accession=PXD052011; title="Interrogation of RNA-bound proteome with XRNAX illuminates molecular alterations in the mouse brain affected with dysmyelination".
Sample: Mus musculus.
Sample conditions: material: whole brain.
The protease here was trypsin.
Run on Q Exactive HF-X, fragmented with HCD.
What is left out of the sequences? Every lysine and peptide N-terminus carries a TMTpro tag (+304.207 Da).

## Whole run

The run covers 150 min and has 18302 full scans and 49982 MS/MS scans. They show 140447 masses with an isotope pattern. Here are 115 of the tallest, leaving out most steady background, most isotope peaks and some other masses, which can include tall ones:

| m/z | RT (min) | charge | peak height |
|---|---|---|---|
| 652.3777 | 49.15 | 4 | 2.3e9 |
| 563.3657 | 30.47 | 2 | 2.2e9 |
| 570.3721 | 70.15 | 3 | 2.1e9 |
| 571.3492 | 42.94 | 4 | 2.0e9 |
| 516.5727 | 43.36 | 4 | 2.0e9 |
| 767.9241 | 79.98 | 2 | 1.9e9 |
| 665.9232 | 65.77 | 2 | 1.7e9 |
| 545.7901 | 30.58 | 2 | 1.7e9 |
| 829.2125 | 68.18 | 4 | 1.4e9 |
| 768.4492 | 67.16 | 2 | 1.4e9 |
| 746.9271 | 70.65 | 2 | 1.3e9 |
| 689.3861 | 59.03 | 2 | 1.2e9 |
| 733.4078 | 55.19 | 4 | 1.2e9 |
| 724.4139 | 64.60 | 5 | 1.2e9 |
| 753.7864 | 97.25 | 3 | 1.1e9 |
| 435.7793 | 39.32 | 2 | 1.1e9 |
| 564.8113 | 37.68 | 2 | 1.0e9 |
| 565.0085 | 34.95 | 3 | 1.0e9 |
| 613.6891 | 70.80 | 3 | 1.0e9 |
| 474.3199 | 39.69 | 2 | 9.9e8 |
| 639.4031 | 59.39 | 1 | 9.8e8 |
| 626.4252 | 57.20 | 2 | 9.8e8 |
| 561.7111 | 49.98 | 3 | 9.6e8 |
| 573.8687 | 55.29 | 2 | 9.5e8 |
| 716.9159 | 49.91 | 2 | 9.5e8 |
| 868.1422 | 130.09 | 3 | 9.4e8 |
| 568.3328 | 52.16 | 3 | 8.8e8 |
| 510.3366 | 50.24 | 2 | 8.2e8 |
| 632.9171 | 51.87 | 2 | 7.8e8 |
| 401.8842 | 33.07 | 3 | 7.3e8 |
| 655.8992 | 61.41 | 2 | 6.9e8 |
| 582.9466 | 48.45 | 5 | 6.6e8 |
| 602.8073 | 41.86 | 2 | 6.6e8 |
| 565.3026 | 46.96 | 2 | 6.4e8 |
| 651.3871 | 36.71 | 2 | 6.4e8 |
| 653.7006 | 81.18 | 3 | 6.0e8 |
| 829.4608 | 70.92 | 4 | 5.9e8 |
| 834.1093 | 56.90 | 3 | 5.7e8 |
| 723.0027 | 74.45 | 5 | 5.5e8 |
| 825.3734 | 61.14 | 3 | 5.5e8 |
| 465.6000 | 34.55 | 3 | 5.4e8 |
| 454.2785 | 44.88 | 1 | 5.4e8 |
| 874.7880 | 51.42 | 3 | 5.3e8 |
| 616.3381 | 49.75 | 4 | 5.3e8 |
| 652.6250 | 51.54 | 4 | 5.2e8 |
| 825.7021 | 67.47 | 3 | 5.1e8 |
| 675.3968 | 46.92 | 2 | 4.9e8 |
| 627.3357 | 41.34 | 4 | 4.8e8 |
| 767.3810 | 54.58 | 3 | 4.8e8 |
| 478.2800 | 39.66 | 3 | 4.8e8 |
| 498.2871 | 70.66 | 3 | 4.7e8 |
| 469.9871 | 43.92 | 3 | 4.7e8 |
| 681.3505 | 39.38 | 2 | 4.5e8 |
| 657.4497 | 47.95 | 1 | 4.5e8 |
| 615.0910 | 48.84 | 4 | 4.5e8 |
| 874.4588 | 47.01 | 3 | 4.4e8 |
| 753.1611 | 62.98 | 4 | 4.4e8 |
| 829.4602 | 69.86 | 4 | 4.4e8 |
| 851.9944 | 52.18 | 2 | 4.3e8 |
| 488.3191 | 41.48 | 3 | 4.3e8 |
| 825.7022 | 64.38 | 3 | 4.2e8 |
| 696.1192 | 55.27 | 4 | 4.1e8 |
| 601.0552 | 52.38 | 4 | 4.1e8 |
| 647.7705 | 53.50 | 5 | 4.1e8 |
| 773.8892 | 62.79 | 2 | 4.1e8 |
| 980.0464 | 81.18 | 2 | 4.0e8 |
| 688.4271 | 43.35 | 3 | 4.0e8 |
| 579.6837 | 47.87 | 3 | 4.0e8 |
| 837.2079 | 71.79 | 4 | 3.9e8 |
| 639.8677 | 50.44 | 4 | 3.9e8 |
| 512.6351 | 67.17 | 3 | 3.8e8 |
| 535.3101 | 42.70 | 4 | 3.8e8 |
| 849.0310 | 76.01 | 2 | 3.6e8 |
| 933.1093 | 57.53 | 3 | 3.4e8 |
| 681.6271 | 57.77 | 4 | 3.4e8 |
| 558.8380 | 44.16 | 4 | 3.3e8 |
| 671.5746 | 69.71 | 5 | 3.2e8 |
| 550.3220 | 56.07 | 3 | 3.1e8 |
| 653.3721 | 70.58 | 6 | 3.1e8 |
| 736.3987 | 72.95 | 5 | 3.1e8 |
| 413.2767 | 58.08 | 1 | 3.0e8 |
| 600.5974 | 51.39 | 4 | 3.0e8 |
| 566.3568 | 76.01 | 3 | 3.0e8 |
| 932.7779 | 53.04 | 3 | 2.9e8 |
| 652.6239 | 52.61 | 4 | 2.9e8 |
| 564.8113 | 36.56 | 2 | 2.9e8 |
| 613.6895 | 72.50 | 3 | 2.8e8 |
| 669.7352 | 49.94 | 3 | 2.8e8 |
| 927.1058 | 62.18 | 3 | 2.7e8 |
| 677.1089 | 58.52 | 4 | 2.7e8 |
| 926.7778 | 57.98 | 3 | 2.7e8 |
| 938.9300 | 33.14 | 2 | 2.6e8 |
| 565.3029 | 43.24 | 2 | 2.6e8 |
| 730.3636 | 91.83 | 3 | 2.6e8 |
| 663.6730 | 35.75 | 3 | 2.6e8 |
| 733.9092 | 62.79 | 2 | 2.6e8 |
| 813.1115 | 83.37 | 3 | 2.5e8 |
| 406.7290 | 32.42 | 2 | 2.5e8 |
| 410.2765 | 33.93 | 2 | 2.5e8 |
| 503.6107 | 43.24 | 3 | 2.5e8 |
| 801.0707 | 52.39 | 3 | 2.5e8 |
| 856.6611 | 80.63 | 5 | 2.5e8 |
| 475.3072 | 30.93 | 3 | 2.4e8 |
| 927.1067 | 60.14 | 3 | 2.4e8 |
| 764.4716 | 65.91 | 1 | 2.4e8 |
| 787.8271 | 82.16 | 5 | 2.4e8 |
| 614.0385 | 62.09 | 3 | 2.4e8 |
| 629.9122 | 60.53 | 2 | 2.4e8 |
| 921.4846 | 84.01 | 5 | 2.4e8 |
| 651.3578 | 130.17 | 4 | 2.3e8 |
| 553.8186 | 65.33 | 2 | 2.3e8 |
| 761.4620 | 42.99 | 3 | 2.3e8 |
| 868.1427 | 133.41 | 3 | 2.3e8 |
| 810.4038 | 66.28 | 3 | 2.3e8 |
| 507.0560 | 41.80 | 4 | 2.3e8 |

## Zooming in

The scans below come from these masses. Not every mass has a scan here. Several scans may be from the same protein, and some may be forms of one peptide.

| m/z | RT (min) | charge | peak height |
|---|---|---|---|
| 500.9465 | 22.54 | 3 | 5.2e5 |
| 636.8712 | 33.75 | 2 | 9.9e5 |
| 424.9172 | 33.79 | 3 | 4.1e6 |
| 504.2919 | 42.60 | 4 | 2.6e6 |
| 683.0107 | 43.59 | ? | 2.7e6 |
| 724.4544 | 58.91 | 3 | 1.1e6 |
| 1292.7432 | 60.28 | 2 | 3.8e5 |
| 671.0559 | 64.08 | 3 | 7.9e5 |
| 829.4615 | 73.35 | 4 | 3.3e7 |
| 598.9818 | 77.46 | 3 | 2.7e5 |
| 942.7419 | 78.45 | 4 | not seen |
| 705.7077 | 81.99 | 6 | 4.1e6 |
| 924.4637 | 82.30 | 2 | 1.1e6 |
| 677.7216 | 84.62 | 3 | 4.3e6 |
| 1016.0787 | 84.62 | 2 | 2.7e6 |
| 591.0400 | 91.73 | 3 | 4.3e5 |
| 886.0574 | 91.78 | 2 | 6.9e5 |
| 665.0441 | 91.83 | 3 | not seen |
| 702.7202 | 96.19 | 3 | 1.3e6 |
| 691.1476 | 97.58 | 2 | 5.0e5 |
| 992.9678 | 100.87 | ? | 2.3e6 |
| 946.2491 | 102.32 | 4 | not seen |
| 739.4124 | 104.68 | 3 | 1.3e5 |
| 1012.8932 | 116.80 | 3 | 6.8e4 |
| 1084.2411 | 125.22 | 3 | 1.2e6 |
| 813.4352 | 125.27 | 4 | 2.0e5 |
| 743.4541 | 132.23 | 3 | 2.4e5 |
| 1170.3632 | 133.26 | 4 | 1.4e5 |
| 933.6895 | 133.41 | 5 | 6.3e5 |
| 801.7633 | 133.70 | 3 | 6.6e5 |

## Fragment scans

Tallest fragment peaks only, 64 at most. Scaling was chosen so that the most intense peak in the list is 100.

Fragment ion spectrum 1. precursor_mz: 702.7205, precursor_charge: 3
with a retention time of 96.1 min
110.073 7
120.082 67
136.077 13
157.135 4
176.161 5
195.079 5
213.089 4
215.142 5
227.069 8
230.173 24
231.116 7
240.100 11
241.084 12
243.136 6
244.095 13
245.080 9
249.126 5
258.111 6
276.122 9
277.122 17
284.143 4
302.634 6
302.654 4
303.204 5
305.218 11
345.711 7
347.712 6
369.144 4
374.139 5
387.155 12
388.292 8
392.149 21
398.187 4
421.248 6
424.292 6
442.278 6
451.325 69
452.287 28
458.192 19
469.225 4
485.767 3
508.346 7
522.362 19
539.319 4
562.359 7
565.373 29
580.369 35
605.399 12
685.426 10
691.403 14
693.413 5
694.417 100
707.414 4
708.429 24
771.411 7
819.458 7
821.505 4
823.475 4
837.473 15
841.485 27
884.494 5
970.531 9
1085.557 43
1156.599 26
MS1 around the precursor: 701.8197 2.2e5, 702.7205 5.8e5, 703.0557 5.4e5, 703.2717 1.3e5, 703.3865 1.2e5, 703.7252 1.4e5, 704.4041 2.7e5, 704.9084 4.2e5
Fragment matches:
m/z 451.325: y1
m/z 580.369: y2
m/z 708.429: y3
m/z 837.473: y4
m/z 452.287: b1
m/z 565.373: b2
m/z 694.417: b3
m/z 841.485: b4
m/z 970.531: b5
m/z 1085.557: b6
m/z 1156.599: b7
m/z 562.359: y2-18
m/z 691.403: y3-17
m/z 345.711: y3-18^2
m/z 819.458: y4-18
m/z 823.475: b4-18
m/z 424.292: a1
m/z 215.142: int(IE-28)
m/z 227.069: int(ED-18)
m/z 240.100: int(EQ-18)
m/z 243.136: int(IE)
m/z 245.080: int(ED)
m/z 249.126: int(EF-28)
m/z 258.111: int(EQ)
m/z 277.122: int(EF)
m/z 369.144: int(EQE-18)
m/z 374.139: int(FED-18)
m/z 387.155: int(EQE)
m/z 392.149: int(FED)
m/z 120.082: F immonium
m/z 305.218: cleaved tag
Potential peptides:
1. FIEFEDALEQEK 0.99

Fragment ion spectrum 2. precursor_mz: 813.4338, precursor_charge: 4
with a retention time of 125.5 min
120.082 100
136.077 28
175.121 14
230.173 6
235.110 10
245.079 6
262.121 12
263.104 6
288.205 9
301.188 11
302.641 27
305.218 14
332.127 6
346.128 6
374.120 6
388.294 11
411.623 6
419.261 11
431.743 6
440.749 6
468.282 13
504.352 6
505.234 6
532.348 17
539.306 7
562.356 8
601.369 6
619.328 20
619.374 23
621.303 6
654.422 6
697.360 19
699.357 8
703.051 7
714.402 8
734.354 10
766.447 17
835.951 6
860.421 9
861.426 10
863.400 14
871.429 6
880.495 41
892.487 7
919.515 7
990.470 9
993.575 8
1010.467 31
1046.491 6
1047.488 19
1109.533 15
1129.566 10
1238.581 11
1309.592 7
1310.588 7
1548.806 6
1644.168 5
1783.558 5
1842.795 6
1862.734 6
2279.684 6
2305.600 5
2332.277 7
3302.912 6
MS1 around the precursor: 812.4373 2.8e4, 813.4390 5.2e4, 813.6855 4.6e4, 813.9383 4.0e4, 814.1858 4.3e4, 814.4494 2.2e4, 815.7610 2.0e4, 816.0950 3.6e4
Fragment matches:
m/z 175.121: y1
m/z 288.205: y2
m/z 619.328: y5
m/z 734.354: y6
m/z 863.400: y7
m/z 1010.467: y8
m/z 1109.533: y9
m/z 1238.581: y10
m/z 835.951: y11^2
m/z 892.487: y12^2
m/z 1129.566: y16^2
m/z 419.261: b1
m/z 532.348: b2
m/z 619.374: b3
m/z 766.447: b4
m/z 880.495: b5
m/z 993.575: b6
m/z 601.369: b3-18
m/z 504.352: a2
m/z 235.110: int(SF)
m/z 245.079: int(ED)
m/z 262.121: int(FN)
m/z 346.128: int(TED)
m/z 374.120: int(EDE)
m/z 505.234: int(EVFE)
m/z 562.356: int(KE)
m/z 120.082: F immonium
m/z 305.218: cleaved tag
Potential peptides:
1. NLSFNITEDELKEVFEDAMEIR 0.99

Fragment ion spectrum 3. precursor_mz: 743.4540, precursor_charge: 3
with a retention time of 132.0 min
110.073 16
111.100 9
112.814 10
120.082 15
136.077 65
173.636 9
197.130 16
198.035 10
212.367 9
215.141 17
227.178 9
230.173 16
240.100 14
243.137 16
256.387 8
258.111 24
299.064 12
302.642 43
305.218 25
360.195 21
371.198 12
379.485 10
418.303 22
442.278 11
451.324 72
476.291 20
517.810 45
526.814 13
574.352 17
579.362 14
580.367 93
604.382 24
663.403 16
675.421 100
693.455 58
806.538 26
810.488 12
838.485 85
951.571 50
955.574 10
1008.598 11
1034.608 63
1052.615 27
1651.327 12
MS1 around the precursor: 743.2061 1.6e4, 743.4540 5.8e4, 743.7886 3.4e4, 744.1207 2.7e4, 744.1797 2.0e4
Fragment matches:
m/z 451.324: y1
m/z 580.367: y2
m/z 693.455: y3
m/z 806.538: y4
m/z 418.303: b1
m/z 604.382: b2
m/z 675.421: b3
m/z 838.485: b4
m/z 951.571: b5
m/z 1052.615: b6
m/z 1034.608: b6-18
m/z 810.488: a4
m/z 197.130: int(LT-18)
m/z 215.141: int(LT)
m/z 227.178: int(LL)
m/z 240.100: int(EQ-18)
m/z 243.137: int(IE)
m/z 258.111: int(EQ)
m/z 371.198: int(IEQ)
m/z 136.077: Y immonium
m/z 305.218: cleaved tag
Potential peptides:
1. LWAYLTIEQLLEK 0.99

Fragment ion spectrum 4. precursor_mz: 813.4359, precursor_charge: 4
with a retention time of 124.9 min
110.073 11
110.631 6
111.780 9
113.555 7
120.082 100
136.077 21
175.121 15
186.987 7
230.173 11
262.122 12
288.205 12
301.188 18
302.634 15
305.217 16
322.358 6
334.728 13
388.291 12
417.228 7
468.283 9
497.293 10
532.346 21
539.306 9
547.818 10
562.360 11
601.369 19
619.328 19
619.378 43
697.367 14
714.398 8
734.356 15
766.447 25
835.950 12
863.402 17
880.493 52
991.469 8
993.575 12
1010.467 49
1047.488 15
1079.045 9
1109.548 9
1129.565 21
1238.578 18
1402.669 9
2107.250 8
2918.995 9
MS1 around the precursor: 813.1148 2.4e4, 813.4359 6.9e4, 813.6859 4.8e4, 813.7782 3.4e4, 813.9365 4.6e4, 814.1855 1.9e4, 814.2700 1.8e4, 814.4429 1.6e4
The same precursor as scan 2. Shared peaks include scan 2's y5, y6, y7, y8, y9, y10, y11^2 and y16^2.
Fragment matches:
m/z 175.121: y1
m/z 288.205: y2
m/z 619.328: y5
m/z 734.356: y6
m/z 863.402: y7
m/z 1010.467: y8
m/z 1109.548: y9
m/z 1238.578: y10
m/z 835.950: y11^2
m/z 1079.045: y15^2
m/z 1129.565: y16^2
m/z 532.346: b2
m/z 619.378: b3
m/z 766.447: b4
m/z 880.493: b5
m/z 993.575: b6
m/z 601.369: b3-18
m/z 262.122: int(FN)
m/z 562.360: int(KE)
m/z 120.082: F immonium
m/z 305.217: cleaved tag
Potential peptides:
1. NLSFNITEDELKEVFEDAMEIR 0.99

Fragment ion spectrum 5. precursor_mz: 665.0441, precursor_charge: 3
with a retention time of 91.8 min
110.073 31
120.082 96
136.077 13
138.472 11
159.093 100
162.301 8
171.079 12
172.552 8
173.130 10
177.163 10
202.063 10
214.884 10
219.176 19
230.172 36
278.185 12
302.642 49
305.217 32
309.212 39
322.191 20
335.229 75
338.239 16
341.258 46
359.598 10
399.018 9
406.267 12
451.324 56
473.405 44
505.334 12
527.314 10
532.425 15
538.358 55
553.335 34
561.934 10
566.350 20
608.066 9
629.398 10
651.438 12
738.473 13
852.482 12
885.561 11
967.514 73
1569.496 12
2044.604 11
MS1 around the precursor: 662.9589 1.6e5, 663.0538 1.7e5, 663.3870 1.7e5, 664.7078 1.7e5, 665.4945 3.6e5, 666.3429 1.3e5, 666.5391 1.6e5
Fragment matches:
m/z 451.324: y1
m/z 538.358: y2
m/z 651.438: y3
m/z 738.473: y4
m/z 406.267: b1
m/z 553.335: b2
m/z 852.482: b5
m/z 967.514: b6
m/z 120.082: F immonium
m/z 159.093: W immonium
m/z 305.217: cleaved tag
Potential peptides:
1. TFLEGDWTSLSK via the M+1 peak 0.99

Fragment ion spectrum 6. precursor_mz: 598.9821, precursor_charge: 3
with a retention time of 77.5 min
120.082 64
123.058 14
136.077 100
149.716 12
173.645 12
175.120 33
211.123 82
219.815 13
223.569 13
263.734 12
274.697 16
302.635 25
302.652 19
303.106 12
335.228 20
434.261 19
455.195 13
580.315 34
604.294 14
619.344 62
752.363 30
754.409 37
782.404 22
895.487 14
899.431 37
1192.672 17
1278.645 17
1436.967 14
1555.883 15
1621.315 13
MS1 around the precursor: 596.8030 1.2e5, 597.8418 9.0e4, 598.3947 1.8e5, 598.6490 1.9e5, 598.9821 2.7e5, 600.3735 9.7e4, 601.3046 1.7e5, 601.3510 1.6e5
Fragment matches:
m/z 175.120: y1
m/z 580.315: y4
m/z 752.363: y6
m/z 899.431: y7
m/z 434.261: b1
m/z 619.344: b3
m/z 782.404: b4
m/z 895.487: b5
m/z 754.409: a4
m/z 120.082: F immonium
m/z 136.077: Y immonium
Potential peptides:
1. EQGYIFGDYIER via the M+1 peak 0.99

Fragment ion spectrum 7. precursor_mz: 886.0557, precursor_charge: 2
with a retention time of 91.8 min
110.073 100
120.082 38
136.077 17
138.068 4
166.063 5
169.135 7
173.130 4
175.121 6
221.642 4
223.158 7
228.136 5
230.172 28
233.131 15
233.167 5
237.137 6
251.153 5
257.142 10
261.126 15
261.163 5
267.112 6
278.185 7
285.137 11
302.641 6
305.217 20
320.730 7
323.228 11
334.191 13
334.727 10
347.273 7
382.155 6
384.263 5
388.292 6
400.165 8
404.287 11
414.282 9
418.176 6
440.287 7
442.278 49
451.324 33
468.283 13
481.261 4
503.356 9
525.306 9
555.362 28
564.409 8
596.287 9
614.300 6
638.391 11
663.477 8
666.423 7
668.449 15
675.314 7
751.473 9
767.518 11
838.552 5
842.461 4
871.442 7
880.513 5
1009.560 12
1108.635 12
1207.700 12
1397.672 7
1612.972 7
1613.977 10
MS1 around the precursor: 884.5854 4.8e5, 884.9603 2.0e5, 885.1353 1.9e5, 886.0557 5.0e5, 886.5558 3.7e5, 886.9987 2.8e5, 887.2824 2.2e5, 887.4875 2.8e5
Fragment matches:
m/z 451.324: y1
m/z 564.409: y2
m/z 663.477: y3
m/z 468.283: b1
m/z 525.306: b2
m/z 638.391: b3
m/z 751.473: b4
m/z 880.513: b5
m/z 1009.560: b6
m/z 1108.635: b7
m/z 1207.700: b8
m/z 440.287: a1
m/z 136.077: Y immonium
m/z 305.217: cleaved tag
Potential peptides:
1. YGIIEEVVIK 0.99

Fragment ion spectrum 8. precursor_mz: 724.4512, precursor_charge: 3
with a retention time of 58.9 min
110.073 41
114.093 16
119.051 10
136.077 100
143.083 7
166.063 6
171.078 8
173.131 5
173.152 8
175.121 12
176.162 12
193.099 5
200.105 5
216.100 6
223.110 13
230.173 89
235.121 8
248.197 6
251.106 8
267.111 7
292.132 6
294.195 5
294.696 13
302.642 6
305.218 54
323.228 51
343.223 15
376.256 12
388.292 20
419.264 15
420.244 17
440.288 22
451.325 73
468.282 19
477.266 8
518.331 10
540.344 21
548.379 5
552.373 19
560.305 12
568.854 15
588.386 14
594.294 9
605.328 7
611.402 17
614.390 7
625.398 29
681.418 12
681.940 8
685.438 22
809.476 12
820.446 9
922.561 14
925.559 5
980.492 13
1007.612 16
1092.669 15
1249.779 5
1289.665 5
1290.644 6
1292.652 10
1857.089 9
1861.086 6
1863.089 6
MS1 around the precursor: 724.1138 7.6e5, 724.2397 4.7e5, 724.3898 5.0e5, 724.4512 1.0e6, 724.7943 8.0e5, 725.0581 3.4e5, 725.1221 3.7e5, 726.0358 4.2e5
Fragment matches:
m/z 451.325: y1
m/z 552.373: y2
m/z 681.418: y3
m/z 809.476: y4
m/z 922.561: y5
m/z 518.331: y6^2
m/z 1092.669: y7
m/z 540.344: b4^2
m/z 568.854: b5^2
m/z 1249.779: b6
m/z 625.398: b6^2
m/z 681.940: b7^2
m/z 305.218: cleaved tag
Potential peptides:
1. KQVDGLIQETK 0.99

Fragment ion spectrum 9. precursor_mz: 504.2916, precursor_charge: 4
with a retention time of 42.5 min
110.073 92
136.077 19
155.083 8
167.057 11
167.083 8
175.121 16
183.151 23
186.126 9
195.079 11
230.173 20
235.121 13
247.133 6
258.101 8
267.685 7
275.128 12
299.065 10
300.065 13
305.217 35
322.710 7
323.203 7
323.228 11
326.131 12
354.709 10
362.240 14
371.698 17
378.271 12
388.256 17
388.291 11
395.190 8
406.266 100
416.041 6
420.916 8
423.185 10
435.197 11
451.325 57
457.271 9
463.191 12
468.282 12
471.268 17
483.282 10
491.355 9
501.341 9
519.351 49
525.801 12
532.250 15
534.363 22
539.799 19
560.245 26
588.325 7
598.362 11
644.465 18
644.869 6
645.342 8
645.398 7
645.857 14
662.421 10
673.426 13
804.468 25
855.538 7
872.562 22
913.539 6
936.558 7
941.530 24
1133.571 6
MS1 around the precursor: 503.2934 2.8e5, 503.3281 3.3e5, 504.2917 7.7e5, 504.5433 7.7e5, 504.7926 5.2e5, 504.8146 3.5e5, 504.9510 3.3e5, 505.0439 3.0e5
Fragment matches:
m/z 451.325: y1
m/z 598.362: y2
m/z 936.558: y5
m/z 406.266: b1
m/z 519.351: b2
m/z 673.426: b4
m/z 804.468: b5
m/z 941.530: b6
m/z 471.268: b6^2
m/z 539.799: b7^2
m/z 588.325: b8^2
m/z 644.869: b9^2
m/z 534.363: y2-64
m/z 662.421: y3-64
m/z 872.562: y5-64
m/z 501.341: b2-18
m/z 378.271: a1
m/z 491.355: a2
m/z 913.539: a6
m/z 155.083: int(PG)
m/z 235.121: int(HP)
m/z 247.133: int(HH-28)
m/z 275.128: int(HH)
m/z 326.131: int(GMH)
m/z 423.185: int(PGMH)
m/z 463.191: int(GMHH)
m/z 560.245: int(PGMHH)
m/z 110.073: H immonium
m/z 305.217: cleaved tag
Potential peptides:
1. TLPGMHHPIQM[+15.9949]K 0.99

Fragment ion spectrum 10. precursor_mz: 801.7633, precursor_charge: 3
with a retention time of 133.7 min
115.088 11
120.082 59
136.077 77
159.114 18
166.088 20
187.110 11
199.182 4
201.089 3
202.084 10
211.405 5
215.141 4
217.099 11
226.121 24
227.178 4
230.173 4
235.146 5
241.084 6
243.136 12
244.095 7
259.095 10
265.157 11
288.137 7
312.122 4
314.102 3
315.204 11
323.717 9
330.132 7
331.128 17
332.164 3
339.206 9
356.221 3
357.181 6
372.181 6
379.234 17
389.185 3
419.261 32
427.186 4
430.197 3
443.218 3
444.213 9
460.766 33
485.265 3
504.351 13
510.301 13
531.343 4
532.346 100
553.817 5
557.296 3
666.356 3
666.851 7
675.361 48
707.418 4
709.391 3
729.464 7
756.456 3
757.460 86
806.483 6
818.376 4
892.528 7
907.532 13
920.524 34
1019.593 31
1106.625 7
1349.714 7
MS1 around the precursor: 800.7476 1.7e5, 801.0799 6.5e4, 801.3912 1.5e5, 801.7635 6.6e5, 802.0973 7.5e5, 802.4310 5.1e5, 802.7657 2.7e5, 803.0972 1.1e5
Fragment matches:
m/z 166.088: y1
m/z 265.157: y2
m/z 419.261: b1
m/z 532.346: b2
m/z 757.460: b4
m/z 920.524: b5
m/z 1019.593: b6
m/z 1106.625: b7
m/z 1349.714: b9
m/z 504.351: a2
m/z 729.464: a4
m/z 892.528: a5
m/z 159.114: int(VS-28)
m/z 187.110: int(VS)
m/z 199.182: int(LL-28)
m/z 201.089: int(EA)
m/z 202.084: int(SN)
m/z 215.141: int(EL-28)
m/z 226.121: int(PQ)
m/z 227.178: int(LL)
m/z 241.084: int(EE-18)
m/z 243.136: int(EL)
m/z 244.095: int(NE)
m/z 259.095: int(EE)
m/z 312.122: int(EEA-18)
m/z 330.132: int(EEA)
m/z 331.128: int(SNE)
m/z 339.206: int(LPQ)
m/z 356.221: int(ELL)
m/z 357.181: int(NEL)
m/z 372.181: int(LEE)
m/z 389.185: int(PQY)
m/z 430.197: int(VSNE)
m/z 443.218: int(LEEA)
m/z 444.213: int(SNEL)
m/z 485.265: int(ELLE)
m/z 120.082: F immonium
m/z 136.077: Y immonium
Potential peptides:
1. NLPQYVSNELLEEAFSVF 0.99

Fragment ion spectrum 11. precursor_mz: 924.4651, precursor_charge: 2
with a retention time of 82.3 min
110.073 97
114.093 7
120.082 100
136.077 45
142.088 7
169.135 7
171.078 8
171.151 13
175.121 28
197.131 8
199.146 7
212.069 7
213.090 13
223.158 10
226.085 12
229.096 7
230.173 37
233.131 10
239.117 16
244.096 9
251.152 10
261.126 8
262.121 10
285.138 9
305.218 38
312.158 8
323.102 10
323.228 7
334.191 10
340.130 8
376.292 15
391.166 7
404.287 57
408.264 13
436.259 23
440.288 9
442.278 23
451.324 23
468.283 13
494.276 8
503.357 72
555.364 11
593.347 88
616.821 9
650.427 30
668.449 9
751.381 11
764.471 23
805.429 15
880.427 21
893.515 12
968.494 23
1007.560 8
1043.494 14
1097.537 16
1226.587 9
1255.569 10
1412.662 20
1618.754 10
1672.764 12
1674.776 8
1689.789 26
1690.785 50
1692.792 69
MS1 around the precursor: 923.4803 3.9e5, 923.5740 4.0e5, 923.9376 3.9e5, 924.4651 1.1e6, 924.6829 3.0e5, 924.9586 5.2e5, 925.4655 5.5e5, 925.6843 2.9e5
Fragment matches:
m/z 175.121: y1
m/z 494.276: y4
m/z 593.347: y5
m/z 805.429: y7
m/z 968.494: y8
m/z 1097.537: y9
m/z 1226.587: y10
m/z 1412.662: y11
m/z 436.259: b1
m/z 751.381: b3
m/z 880.427: b4
m/z 1043.494: b5
m/z 1255.569: b7
m/z 408.264: a1
m/z 312.158: int(PDV)
m/z 136.077: Y immonium
m/z 305.218: cleaved tag
Potential peptides:
1. MWEEYPDVYGVR 0.99

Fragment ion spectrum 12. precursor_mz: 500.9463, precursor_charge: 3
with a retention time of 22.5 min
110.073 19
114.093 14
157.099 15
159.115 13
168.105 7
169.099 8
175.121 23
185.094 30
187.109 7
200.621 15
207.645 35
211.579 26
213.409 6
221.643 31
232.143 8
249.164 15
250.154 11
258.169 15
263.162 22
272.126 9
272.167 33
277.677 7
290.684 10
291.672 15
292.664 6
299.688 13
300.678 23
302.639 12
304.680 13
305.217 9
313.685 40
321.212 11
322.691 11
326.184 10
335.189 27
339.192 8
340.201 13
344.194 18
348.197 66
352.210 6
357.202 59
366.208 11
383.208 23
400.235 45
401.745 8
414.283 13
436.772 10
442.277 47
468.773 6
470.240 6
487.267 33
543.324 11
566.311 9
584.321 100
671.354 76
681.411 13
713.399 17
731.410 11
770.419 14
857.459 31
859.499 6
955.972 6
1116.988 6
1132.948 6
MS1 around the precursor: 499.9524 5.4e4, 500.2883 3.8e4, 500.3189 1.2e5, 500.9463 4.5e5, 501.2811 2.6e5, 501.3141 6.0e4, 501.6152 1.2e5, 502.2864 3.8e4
Fragment matches:
m/z 175.121: y1
m/z 232.143: y2
m/z 400.235: y4
m/z 200.621: y4^2
m/z 487.267: y5
m/z 584.321: y6
m/z 292.664: y6^2
m/z 671.354: y7
m/z 770.419: y8
m/z 857.459: y9
m/z 442.277: b1
m/z 221.643: b1^2
m/z 543.324: b2
m/z 272.167: b2^2
m/z 322.691: b3^2
m/z 731.410: b4
m/z 366.208: b4^2
m/z 383.208: y4-17
m/z 470.240: y5-17
m/z 566.311: y6-18
m/z 263.162: b2-18^2
m/z 313.685: b3-18^2
m/z 713.399: b4-18
m/z 357.202: b4-18^2
m/z 414.283: a1
m/z 157.099: int(SP-28)
m/z 159.115: int(SV-28)
m/z 169.099: int(PA)
m/z 185.094: int(SP)
m/z 187.109: int(SV)
m/z 272.126: int(SPS)
m/z 110.073: H immonium
m/z 305.217: cleaved tag
Potential peptides:
1. HTTSVSPSPAGR 0.99

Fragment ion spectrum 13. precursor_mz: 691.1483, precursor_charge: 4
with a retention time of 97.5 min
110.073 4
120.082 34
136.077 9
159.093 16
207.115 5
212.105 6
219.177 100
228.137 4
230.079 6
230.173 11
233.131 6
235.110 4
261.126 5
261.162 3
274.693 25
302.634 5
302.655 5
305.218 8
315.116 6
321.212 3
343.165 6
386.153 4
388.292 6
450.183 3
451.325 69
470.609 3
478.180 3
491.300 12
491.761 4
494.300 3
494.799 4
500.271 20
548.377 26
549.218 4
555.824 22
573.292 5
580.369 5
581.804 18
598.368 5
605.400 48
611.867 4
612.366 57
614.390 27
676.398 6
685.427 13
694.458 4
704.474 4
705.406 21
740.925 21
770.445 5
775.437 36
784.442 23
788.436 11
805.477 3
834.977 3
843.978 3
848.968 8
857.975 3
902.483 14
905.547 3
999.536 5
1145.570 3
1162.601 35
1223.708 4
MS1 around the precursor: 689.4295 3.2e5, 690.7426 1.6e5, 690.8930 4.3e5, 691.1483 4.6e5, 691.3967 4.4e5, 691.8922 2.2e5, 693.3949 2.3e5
Fragment matches:
m/z 451.325: y1
m/z 548.377: y2
m/z 274.693: y2^2
m/z 605.400: y3
m/z 704.474: y4
m/z 491.300: b3^2
m/z 555.824: b4^2
m/z 612.366: b5^2
m/z 705.406: b6^2
m/z 740.925: b7^2
m/z 784.442: b8^2
m/z 857.975: b9^2
m/z 775.437: b8-18^2
m/z 848.968: b9-18^2
m/z 207.115: int(SF-28)
m/z 228.137: int(LN)
m/z 230.079: int(ND)
m/z 235.110: int(SF)
m/z 261.162: int(FL)
m/z 343.165: int(LND)
m/z 120.082: F immonium
m/z 159.093: W immonium
m/z 305.218: cleaved tag
Potential peptides:
1. KEDELWASFLNDVGPK via the M+1 peak 0.95

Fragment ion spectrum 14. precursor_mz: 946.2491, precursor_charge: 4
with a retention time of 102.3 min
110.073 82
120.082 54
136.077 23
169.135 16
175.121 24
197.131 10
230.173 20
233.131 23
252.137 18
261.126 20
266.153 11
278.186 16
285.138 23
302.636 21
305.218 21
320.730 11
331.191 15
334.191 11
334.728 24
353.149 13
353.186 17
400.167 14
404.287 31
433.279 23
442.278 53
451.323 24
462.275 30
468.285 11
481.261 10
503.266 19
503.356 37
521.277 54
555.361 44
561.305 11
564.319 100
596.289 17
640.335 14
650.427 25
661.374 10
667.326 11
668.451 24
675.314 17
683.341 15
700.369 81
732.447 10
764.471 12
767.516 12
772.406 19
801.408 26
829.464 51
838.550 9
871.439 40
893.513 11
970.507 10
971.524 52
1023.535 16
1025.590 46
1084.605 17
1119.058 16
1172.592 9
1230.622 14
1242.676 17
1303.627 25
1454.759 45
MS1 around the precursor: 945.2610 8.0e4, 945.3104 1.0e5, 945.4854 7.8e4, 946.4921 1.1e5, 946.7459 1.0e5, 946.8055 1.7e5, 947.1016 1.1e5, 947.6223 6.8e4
Fragment matches:
m/z 175.121: y1
m/z 700.369: y6
m/z 801.408: y7
m/z 971.524: y9
m/z 1084.605: y10
m/z 1242.676: y12
m/z 1454.759: y14
m/z 1119.058: y22^2
m/z 433.279: b2
m/z 564.319: b3
m/z 661.374: b4
m/z 829.464: b6
m/z 1025.590: b8
m/z 683.341: y6-17
m/z 252.137: int(PPG)
m/z 266.153: int(PPA)
m/z 353.186: int(PPGT)
m/z 462.275: int(PPAPV)
m/z 521.277: int(PPGTPA)
m/z 305.218: cleaved tag
Potential peptides:
1. GAMPPAPVPPGTPAPPGPATMMPDGTLGLTPPTTER 0.90

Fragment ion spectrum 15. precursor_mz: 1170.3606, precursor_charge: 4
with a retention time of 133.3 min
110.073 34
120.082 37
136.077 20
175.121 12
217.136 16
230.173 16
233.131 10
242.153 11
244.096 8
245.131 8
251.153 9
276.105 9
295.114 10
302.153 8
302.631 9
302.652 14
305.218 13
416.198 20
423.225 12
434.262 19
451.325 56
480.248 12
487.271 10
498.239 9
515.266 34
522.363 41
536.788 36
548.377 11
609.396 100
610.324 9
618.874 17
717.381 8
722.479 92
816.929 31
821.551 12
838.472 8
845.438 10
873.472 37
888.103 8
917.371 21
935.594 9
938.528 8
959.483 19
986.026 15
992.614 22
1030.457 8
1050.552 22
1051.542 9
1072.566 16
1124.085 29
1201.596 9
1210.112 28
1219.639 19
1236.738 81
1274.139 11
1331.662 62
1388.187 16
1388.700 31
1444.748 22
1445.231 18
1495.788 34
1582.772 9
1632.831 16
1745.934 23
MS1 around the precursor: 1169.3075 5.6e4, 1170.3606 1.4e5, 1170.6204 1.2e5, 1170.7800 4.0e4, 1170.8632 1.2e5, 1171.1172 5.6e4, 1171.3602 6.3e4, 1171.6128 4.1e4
Fragment matches:
m/z 451.325: y1
m/z 522.363: y2
m/z 609.396: y3
m/z 722.479: y4
m/z 821.551: y5
m/z 935.594: y6
m/z 992.614: y7
m/z 1236.738: y9
m/z 618.874: y9^2
m/z 434.262: b1
m/z 717.381: b4
m/z 845.438: b6
m/z 959.483: b7
m/z 1072.566: b8
m/z 1219.639: b9
m/z 1495.788: b11
m/z 816.929: b12^2
m/z 1745.934: b13
m/z 873.472: b13^2
m/z 986.026: b15^2
m/z 1050.552: b16^2
m/z 1124.085: b17^2
m/z 1210.112: b19^2
m/z 1274.139: b20^2
m/z 1331.662: b21^2
m/z 1388.187: b22^2
m/z 1444.748: b23^2
m/z 1201.596: b19-17^2
m/z 217.136: int(PF-28)
m/z 242.153: int(LQ)
m/z 244.096: int(DQ)
m/z 245.131: int(PF)
m/z 251.153: int(HL)
m/z 295.114: int(FM[+15.9949])
m/z 302.153: int(PFG)
m/z 416.198: int(PFGN)
m/z 515.266: int(PFGNV)
m/z 110.073: H immonium
m/z 120.082: F immonium
m/z 136.077: Y immonium
m/z 305.218: cleaved tag
m/z 1388.700: b22^2 isotope
Potential peptides:
1. EGPEGANLFIYHLPQEFGDQDILQMFM[+15.9949]PFGNVISAK via the M+1 peak 0.50
2. EGPEGANLFIYHLPQEFGDQDILQM[+15.9949]FMPFGNVISAK via the M+1 peak 0.45
These differ only in where the modification sits.

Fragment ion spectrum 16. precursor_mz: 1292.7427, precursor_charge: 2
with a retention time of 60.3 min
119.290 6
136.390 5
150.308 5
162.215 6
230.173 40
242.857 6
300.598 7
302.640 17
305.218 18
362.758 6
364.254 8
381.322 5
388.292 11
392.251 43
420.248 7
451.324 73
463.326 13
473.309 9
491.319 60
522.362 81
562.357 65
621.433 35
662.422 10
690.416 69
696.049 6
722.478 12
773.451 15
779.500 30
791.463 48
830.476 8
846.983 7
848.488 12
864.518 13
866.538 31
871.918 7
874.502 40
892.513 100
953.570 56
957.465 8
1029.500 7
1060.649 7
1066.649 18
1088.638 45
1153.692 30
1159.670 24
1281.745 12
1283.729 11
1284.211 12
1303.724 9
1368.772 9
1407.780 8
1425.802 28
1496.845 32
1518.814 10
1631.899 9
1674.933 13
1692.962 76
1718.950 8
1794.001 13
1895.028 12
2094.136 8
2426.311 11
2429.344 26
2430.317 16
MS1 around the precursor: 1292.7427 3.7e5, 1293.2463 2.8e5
Fragment matches:
m/z 451.324: y1
m/z 522.362: y2
m/z 621.433: y3
m/z 722.478: y4
m/z 779.500: y5
m/z 866.538: y6
m/z 953.570: y7
m/z 1066.649: y8
m/z 1153.692: y9
m/z 1281.745: y10
m/z 1368.772: y11
m/z 1425.802: y12
m/z 1496.845: y13
m/z 1692.962: y15
m/z 846.983: y15^2
m/z 1794.001: y16
m/z 1895.028: y17
m/z 2094.136: y19
m/z 392.251: b1
m/z 491.319: b2
m/z 562.357: b3
m/z 690.416: b4
m/z 791.463: b5
m/z 892.513: b6
m/z 1088.638: b8
m/z 1159.670: b9
m/z 1303.724: b11
m/z 1518.814: b13
m/z 1631.899: b14
m/z 1718.950: b15
m/z 1407.780: y12-18
m/z 1674.933: y15-18
m/z 473.309: b2-18
m/z 773.451: b5-18
m/z 874.502: b6-18
m/z 364.254: a1
m/z 463.326: a2
m/z 662.422: a4
m/z 864.518: a6
m/z 1283.729: prec-18^2
m/z 1284.211: prec-17^2
m/z 305.218: cleaved tag
Potential peptides:
1. SVAQTTPVAGSQSLSSGTVAK 0.75

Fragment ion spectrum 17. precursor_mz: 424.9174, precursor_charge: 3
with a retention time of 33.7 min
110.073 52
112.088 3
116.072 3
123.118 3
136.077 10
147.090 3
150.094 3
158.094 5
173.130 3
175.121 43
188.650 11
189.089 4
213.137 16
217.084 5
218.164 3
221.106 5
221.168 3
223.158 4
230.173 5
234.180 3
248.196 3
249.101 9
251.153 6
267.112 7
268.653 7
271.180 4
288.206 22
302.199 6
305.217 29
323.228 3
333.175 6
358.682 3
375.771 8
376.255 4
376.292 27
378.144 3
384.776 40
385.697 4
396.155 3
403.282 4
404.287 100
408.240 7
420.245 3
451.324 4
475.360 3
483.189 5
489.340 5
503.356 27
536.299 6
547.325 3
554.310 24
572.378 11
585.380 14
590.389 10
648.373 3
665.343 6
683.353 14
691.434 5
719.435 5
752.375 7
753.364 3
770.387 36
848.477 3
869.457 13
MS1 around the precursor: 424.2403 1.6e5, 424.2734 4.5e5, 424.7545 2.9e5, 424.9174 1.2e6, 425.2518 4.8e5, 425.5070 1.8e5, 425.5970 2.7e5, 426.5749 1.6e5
Fragment matches:
m/z 175.121: y1
m/z 288.206: y2
m/z 213.137: y3^2
m/z 554.310: y4
m/z 683.353: y5
m/z 770.387: y6
m/z 385.697: y6^2
m/z 869.457: y7
m/z 404.287: b1
m/z 503.356: b2
m/z 590.389: b3
m/z 719.435: b4
m/z 848.477: b5
m/z 158.094: y1-17
m/z 271.180: y2-17
m/z 408.240: y3-17
m/z 536.299: y4-18
m/z 268.653: y4-18^2
m/z 665.343: y5-18
m/z 333.175: y5-18^2
m/z 752.375: y6-18
m/z 753.364: y6-17
m/z 572.378: b3-18
m/z 376.292: a1
m/z 475.360: a2
m/z 691.434: a4
m/z 189.089: int(SE-28)
m/z 217.084: int(SE)
m/z 223.158: int(HL-28)
m/z 249.101: int(EH-18)
m/z 251.153: int(HL)
m/z 267.112: int(EH)
m/z 378.144: int(EEH-18)
m/z 396.155: int(EEH)
m/z 483.189: int(SEEH)
m/z 110.073: H immonium
m/z 112.088: R-17 immonium
m/z 305.217: cleaved tag
Potential peptides:
1. VVSEEHLR 0.99

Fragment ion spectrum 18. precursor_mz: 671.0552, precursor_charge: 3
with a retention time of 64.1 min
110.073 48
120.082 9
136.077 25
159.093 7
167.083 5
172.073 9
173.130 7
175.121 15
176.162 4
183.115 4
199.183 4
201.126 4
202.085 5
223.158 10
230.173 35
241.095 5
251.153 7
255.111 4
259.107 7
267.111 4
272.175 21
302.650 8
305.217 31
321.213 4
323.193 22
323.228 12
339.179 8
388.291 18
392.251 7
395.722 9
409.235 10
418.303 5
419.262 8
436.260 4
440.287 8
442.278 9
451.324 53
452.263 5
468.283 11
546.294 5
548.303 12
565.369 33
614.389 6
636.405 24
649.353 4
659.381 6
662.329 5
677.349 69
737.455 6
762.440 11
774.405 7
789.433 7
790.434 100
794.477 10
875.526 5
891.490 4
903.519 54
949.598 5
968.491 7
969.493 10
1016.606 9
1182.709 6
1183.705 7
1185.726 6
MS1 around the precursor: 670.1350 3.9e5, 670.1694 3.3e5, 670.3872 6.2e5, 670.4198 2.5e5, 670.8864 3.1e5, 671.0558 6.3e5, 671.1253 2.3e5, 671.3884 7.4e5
Fragment matches:
m/z 451.324: y1
m/z 565.369: y2
m/z 636.405: y3
m/z 737.455: y4
m/z 794.477: y5
m/z 419.262: b1
m/z 548.303: b2
m/z 677.349: b3
m/z 790.434: b4
m/z 903.519: b5
m/z 1016.606: b6
m/z 891.490: y6-17
m/z 649.353: a3
m/z 762.440: a4
m/z 875.526: a5
m/z 172.073: int(NG)
m/z 173.130: int(LS-28)
m/z 183.115: int(LS-18)
m/z 201.126: int(LS)
m/z 202.085: int(SN)
m/z 241.095: int(SNG-18)
m/z 259.107: int(SNG)
m/z 305.217: cleaved tag
Potential peptides:
1. NEELLLSNGTANK 0.99

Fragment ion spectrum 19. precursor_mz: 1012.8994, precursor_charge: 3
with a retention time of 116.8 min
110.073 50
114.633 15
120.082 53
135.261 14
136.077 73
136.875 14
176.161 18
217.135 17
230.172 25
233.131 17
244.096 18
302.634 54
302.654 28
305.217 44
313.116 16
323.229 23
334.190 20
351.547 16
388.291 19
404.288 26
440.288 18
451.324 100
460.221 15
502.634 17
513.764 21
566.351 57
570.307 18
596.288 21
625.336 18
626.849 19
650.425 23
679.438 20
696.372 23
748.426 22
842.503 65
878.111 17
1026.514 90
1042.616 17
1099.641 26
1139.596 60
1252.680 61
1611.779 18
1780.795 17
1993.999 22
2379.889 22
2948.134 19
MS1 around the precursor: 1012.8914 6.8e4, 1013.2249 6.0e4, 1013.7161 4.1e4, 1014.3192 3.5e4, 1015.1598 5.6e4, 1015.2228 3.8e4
Fragment matches:
m/z 451.324: y1
m/z 566.351: y2
m/z 679.438: y3
m/z 842.503: y4
m/z 1042.616: y6
m/z 1099.641: y7
m/z 748.426: b4
m/z 1026.514: b6
m/z 1139.596: b7
m/z 1252.680: b8
m/z 244.096: int(DQ)
m/z 136.077: Y immonium
m/z 305.217: cleaved tag
Potential peptides:
1. LDTNYDLLLDQSELGSIYLDK 0.90

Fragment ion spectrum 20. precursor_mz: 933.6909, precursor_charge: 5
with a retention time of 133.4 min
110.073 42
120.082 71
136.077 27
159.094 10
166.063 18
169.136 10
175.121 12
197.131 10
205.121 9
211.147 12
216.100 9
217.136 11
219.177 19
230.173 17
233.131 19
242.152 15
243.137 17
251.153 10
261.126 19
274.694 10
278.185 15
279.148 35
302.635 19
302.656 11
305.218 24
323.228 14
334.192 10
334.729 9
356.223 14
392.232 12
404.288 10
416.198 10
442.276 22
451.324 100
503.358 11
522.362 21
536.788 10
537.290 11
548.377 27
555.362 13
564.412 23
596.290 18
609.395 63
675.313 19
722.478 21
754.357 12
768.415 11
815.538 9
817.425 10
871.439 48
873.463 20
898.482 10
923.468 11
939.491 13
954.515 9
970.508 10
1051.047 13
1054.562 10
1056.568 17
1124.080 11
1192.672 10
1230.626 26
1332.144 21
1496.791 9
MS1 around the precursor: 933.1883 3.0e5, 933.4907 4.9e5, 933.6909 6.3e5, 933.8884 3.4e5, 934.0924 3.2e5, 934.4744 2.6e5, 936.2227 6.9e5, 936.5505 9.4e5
Fragment matches:
m/z 451.324: y1
m/z 522.362: y2
m/z 609.395: y3
m/z 722.478: y4
m/z 873.463: b13^2
m/z 1051.047: b16^2
m/z 1332.144: b21^2
m/z 1054.562: b8-18
m/z 416.198: int(PFGN)
m/z 110.073: H immonium
m/z 120.082: F immonium
m/z 136.077: Y immonium
m/z 305.218: cleaved tag
Potential peptides:
1. EGPEGANLFIYHLPQ[+0.9840]EFGDQDILQMFMPFGNVISAK via the M+2 peak 0.15
2. EGPEGANLFIYHLPQEFGDQDILQMFMPFGNVISAK via the M+3 peak 0.15
3. EGPEGANLFIYHLPQEFGDQ[+0.9840]DILQMFMPFGNVISAK via the M+2 peak 0.10
4. EGPEGAN[+0.9840]LFIYHLPQEFGDQDILQMFMPFGNVISAK via the M+2 peak 0.10
Either deamidation, or the instrument picked a heavier isotope.

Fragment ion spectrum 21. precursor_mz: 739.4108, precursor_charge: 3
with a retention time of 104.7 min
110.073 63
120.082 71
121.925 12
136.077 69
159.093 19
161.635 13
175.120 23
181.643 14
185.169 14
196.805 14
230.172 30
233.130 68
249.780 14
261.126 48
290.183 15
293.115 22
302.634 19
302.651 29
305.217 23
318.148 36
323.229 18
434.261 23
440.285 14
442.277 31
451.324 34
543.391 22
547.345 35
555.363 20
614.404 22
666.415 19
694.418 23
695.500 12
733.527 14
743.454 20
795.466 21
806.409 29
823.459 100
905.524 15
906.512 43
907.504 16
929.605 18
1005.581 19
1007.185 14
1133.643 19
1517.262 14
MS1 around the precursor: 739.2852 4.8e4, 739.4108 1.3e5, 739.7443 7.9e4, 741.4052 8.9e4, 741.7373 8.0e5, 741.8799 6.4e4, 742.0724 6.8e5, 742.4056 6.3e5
Fragment matches:
m/z 175.120: y1
m/z 614.404: y5
m/z 743.454: y6
m/z 906.512: y7
m/z 1005.581: y8
m/z 1133.643: y10
m/z 434.261: b1
m/z 547.345: b2
m/z 694.418: b3
m/z 823.459: b4
m/z 666.415: a3
m/z 795.466: a4
m/z 318.148: int(PYG)
m/z 120.082: F immonium
m/z 136.077: Y immonium
m/z 305.217: cleaved tag
Potential peptides:
1. ELFEPYGAVYQ[+0.9840]INVLR 0.95

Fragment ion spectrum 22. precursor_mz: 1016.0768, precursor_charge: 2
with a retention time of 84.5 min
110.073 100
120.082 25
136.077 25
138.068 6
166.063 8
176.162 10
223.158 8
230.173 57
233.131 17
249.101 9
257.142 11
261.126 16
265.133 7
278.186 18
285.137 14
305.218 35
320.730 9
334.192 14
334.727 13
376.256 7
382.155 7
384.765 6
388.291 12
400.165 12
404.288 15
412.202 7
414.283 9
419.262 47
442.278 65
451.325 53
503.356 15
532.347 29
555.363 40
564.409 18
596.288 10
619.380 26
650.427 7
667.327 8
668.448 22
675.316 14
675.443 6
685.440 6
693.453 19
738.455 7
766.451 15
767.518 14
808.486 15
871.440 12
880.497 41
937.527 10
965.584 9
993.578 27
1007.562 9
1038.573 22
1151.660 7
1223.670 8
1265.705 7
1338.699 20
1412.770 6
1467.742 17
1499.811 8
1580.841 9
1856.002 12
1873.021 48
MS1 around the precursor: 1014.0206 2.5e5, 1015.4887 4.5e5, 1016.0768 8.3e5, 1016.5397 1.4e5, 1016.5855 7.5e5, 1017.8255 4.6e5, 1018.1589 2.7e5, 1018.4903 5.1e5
Compared with scan 2, the neutral mass is about 1219.57 Da lighter. The peaks in common include scan 2's b1, b2, b3, b4, b5 and b6.
Fragment matches:
m/z 451.325: y1
m/z 564.409: y2
m/z 693.453: y3
m/z 808.486: y4
m/z 937.527: y5
m/z 1038.573: y6
m/z 1151.660: y7
m/z 1265.705: y8
m/z 1412.770: y9
m/z 1499.811: y10
m/z 419.262: b1
m/z 532.347: b2
m/z 619.380: b3
m/z 766.451: b4
m/z 880.497: b5
m/z 993.578: b6
m/z 1223.670: b8
m/z 1338.699: b9
m/z 1467.742: b10
m/z 1580.841: b11
m/z 675.443: y3-18
m/z 738.455: a4
m/z 965.584: a6
m/z 1007.562: prec-17^2
m/z 120.082: F immonium
m/z 305.218: cleaved tag
Potential peptides:
1. NLSFNITEDELK 0.99

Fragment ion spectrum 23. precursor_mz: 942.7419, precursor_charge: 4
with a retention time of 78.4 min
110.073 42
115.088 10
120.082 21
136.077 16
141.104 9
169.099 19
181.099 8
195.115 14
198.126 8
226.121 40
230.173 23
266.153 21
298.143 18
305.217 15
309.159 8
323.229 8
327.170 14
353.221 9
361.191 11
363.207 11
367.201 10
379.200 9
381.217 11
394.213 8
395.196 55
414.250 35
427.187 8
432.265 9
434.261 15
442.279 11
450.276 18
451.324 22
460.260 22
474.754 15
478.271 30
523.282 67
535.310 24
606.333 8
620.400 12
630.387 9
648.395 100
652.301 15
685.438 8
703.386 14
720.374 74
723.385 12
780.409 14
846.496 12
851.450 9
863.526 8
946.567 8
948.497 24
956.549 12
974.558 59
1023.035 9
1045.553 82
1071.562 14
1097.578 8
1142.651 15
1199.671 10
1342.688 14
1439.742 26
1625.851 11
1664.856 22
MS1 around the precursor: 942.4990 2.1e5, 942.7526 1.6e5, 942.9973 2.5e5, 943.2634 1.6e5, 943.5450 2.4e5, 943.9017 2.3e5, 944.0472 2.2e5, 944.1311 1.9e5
Fragment matches:
m/z 414.250: y4
m/z 723.385: y7
m/z 780.409: y8
m/z 851.450: y9
m/z 948.497: y10
m/z 474.754: y10^2
m/z 1045.553: y11
m/z 523.282: y11^2
m/z 1342.688: y14
m/z 1439.742: y15
m/z 720.374: y15^2
m/z 1664.856: y17
m/z 1023.035: y21^2
m/z 1071.562: y22^2
m/z 434.261: b1
m/z 535.310: b2
m/z 648.395: b3
m/z 846.496: b5
m/z 974.558: b6
m/z 1142.651: b8
m/z 1199.671: b9
m/z 1625.851: b13
m/z 630.387: b3-18
m/z 956.549: b6-18
m/z 620.400: a3
m/z 946.567: a6
m/z 141.104: int(PA-28)
m/z 169.099: int(PA)
m/z 195.115: int(PP)
m/z 198.126: int(QP-28)
m/z 226.121: int(QP)
m/z 266.153: int(PPA)
m/z 298.143: int(PAE)
m/z 309.159: int(PTQ-18)
m/z 327.170: int(PTQ)
m/z 379.200: int(PPPS)
m/z 381.217: int(PPSV)
m/z 394.213: int(QPPA)
m/z 395.196: int(PPAE)
m/z 427.187: int(PAEE)
m/z 478.271: int(PPPSV)
m/z 606.333: int(PPSVPQ)
m/z 305.217: cleaved tag
Potential peptides:
1. ETLPTQPAGPAEEPPPSVPQPPAEPPAGPPDAAPR via the M+1 peak 0.90

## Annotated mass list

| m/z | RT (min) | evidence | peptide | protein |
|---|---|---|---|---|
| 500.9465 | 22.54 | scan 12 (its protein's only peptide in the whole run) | HTTSVSPSPAGR | Dock4 (rests on one peptide) |
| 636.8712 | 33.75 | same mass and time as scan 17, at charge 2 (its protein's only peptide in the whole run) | VVSEEHLR | Chic1 (rests on one peptide) |
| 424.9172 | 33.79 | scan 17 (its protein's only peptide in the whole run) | VVSEEHLR | Chic1 (rests on one peptide) |
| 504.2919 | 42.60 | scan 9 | TLPGMHHPIQM[+15.9949]K | Celf2 |
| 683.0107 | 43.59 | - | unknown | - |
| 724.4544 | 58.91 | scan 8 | KQVDGLIQETK | Washc2 |
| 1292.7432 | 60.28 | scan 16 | SVAQTTPVAGSQSLSSGTVAK (uncertain) | - |
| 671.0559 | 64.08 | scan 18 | NEELLLSNGTANK | Celf2 |
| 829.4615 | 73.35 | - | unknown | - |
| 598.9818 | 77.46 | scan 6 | EQGYIFGDYIER via the M+1 peak | Itih3 |
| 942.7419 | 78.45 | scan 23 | ETLPTQPAGPAEEPPPSVPQPPAEPPAGPPDAAPR via the M+1 peak | Setd1a |
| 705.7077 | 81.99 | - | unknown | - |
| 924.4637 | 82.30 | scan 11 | MWEEYPDVYGVR | Chd2 |
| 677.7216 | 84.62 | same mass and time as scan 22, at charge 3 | NLSFNITEDELK | Ncl |
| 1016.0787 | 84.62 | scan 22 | NLSFNITEDELK | Ncl |
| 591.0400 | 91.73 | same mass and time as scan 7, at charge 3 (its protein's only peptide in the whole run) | YGIIEEVVIK | Rbm15b (rests on one peptide) |
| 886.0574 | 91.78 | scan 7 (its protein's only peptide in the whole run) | YGIIEEVVIK | Rbm15b (rests on one peptide) |
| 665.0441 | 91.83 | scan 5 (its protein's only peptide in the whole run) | TFLEGDWTSLSK via the M+1 peak | Rbm15b (rests on one peptide) |
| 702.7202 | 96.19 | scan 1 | FIEFEDALEQEK | Mapk8ip3 |
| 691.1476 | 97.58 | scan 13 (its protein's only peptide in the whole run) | KEDELWASFLNDVGPK via the M+1 peak | Cfdp1 (rests on one peptide) |
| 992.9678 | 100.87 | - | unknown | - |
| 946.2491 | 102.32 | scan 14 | GAMPPAPVPPGTPAPPGPATMMPDGTLGLTPPTTER | Nono |
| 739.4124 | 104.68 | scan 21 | ELFEPYGAVYQ[+0.9840]INVLR | Celf2 |
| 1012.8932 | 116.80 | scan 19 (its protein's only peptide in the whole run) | LDTNYDLLLDQSELGSIYLDK | Spock3 (rests on one peptide) |
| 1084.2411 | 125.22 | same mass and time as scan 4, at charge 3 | NLSFNITEDELKEVFEDAMEIR | Ncl |
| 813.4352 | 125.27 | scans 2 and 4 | NLSFNITEDELKEVFEDAMEIR | Ncl |
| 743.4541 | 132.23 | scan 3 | LWAYLTIEQLLEK | Itih3 |
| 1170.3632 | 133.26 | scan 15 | EGPEGANLFIYHLPQEFGDQDILQMFM[+15.9949]PFGNVISAK via the M+1 peak (site uncertain) | Celf2 |
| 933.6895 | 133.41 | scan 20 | EGPEGANLFIYHLPQ[+0.9840]EFGDQDILQMFMPFGNVISAK via the M+2 peak (only a guess) | Celf2, if the peptide is right |
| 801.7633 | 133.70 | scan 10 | NLPQYVSNELLEEAFSVF | Nono |

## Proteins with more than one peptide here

- Scans 2, 4 and 22: 2 peptides of Nucleolin (Ncl, P09405). These scans cover residues 401-422 of its 707 residues.
- Scans 3 and 6: 2 peptides of Inter-alpha-trypsin inhibitor heavy chain H3 (Itih3, Q61704). These scans cover residues 545-569 of its 889 residues.
- Scans 5 and 7: 2 peptides of Putative RNA-binding protein 15B (Rbm15b, Q6PHZ5). These scans cover residues 356-365 and 541-552 of its 887 residues.
- Scans 9, 15, 18 and 21: 4 peptides of CUGBP Elav-like family member 2 (Celf2, Q9Z0H4). These scans cover residues 12-24, 58-73, 108-119 and 418-453 of its 508 residues. Scan 20 may belong here too.
- Scans 10 and 14: 2 peptides of Non-POU domain-containing octamer-binding protein (Nono, Q99K48). These scans cover residues 156-173 and 401-436 of its 473 residues.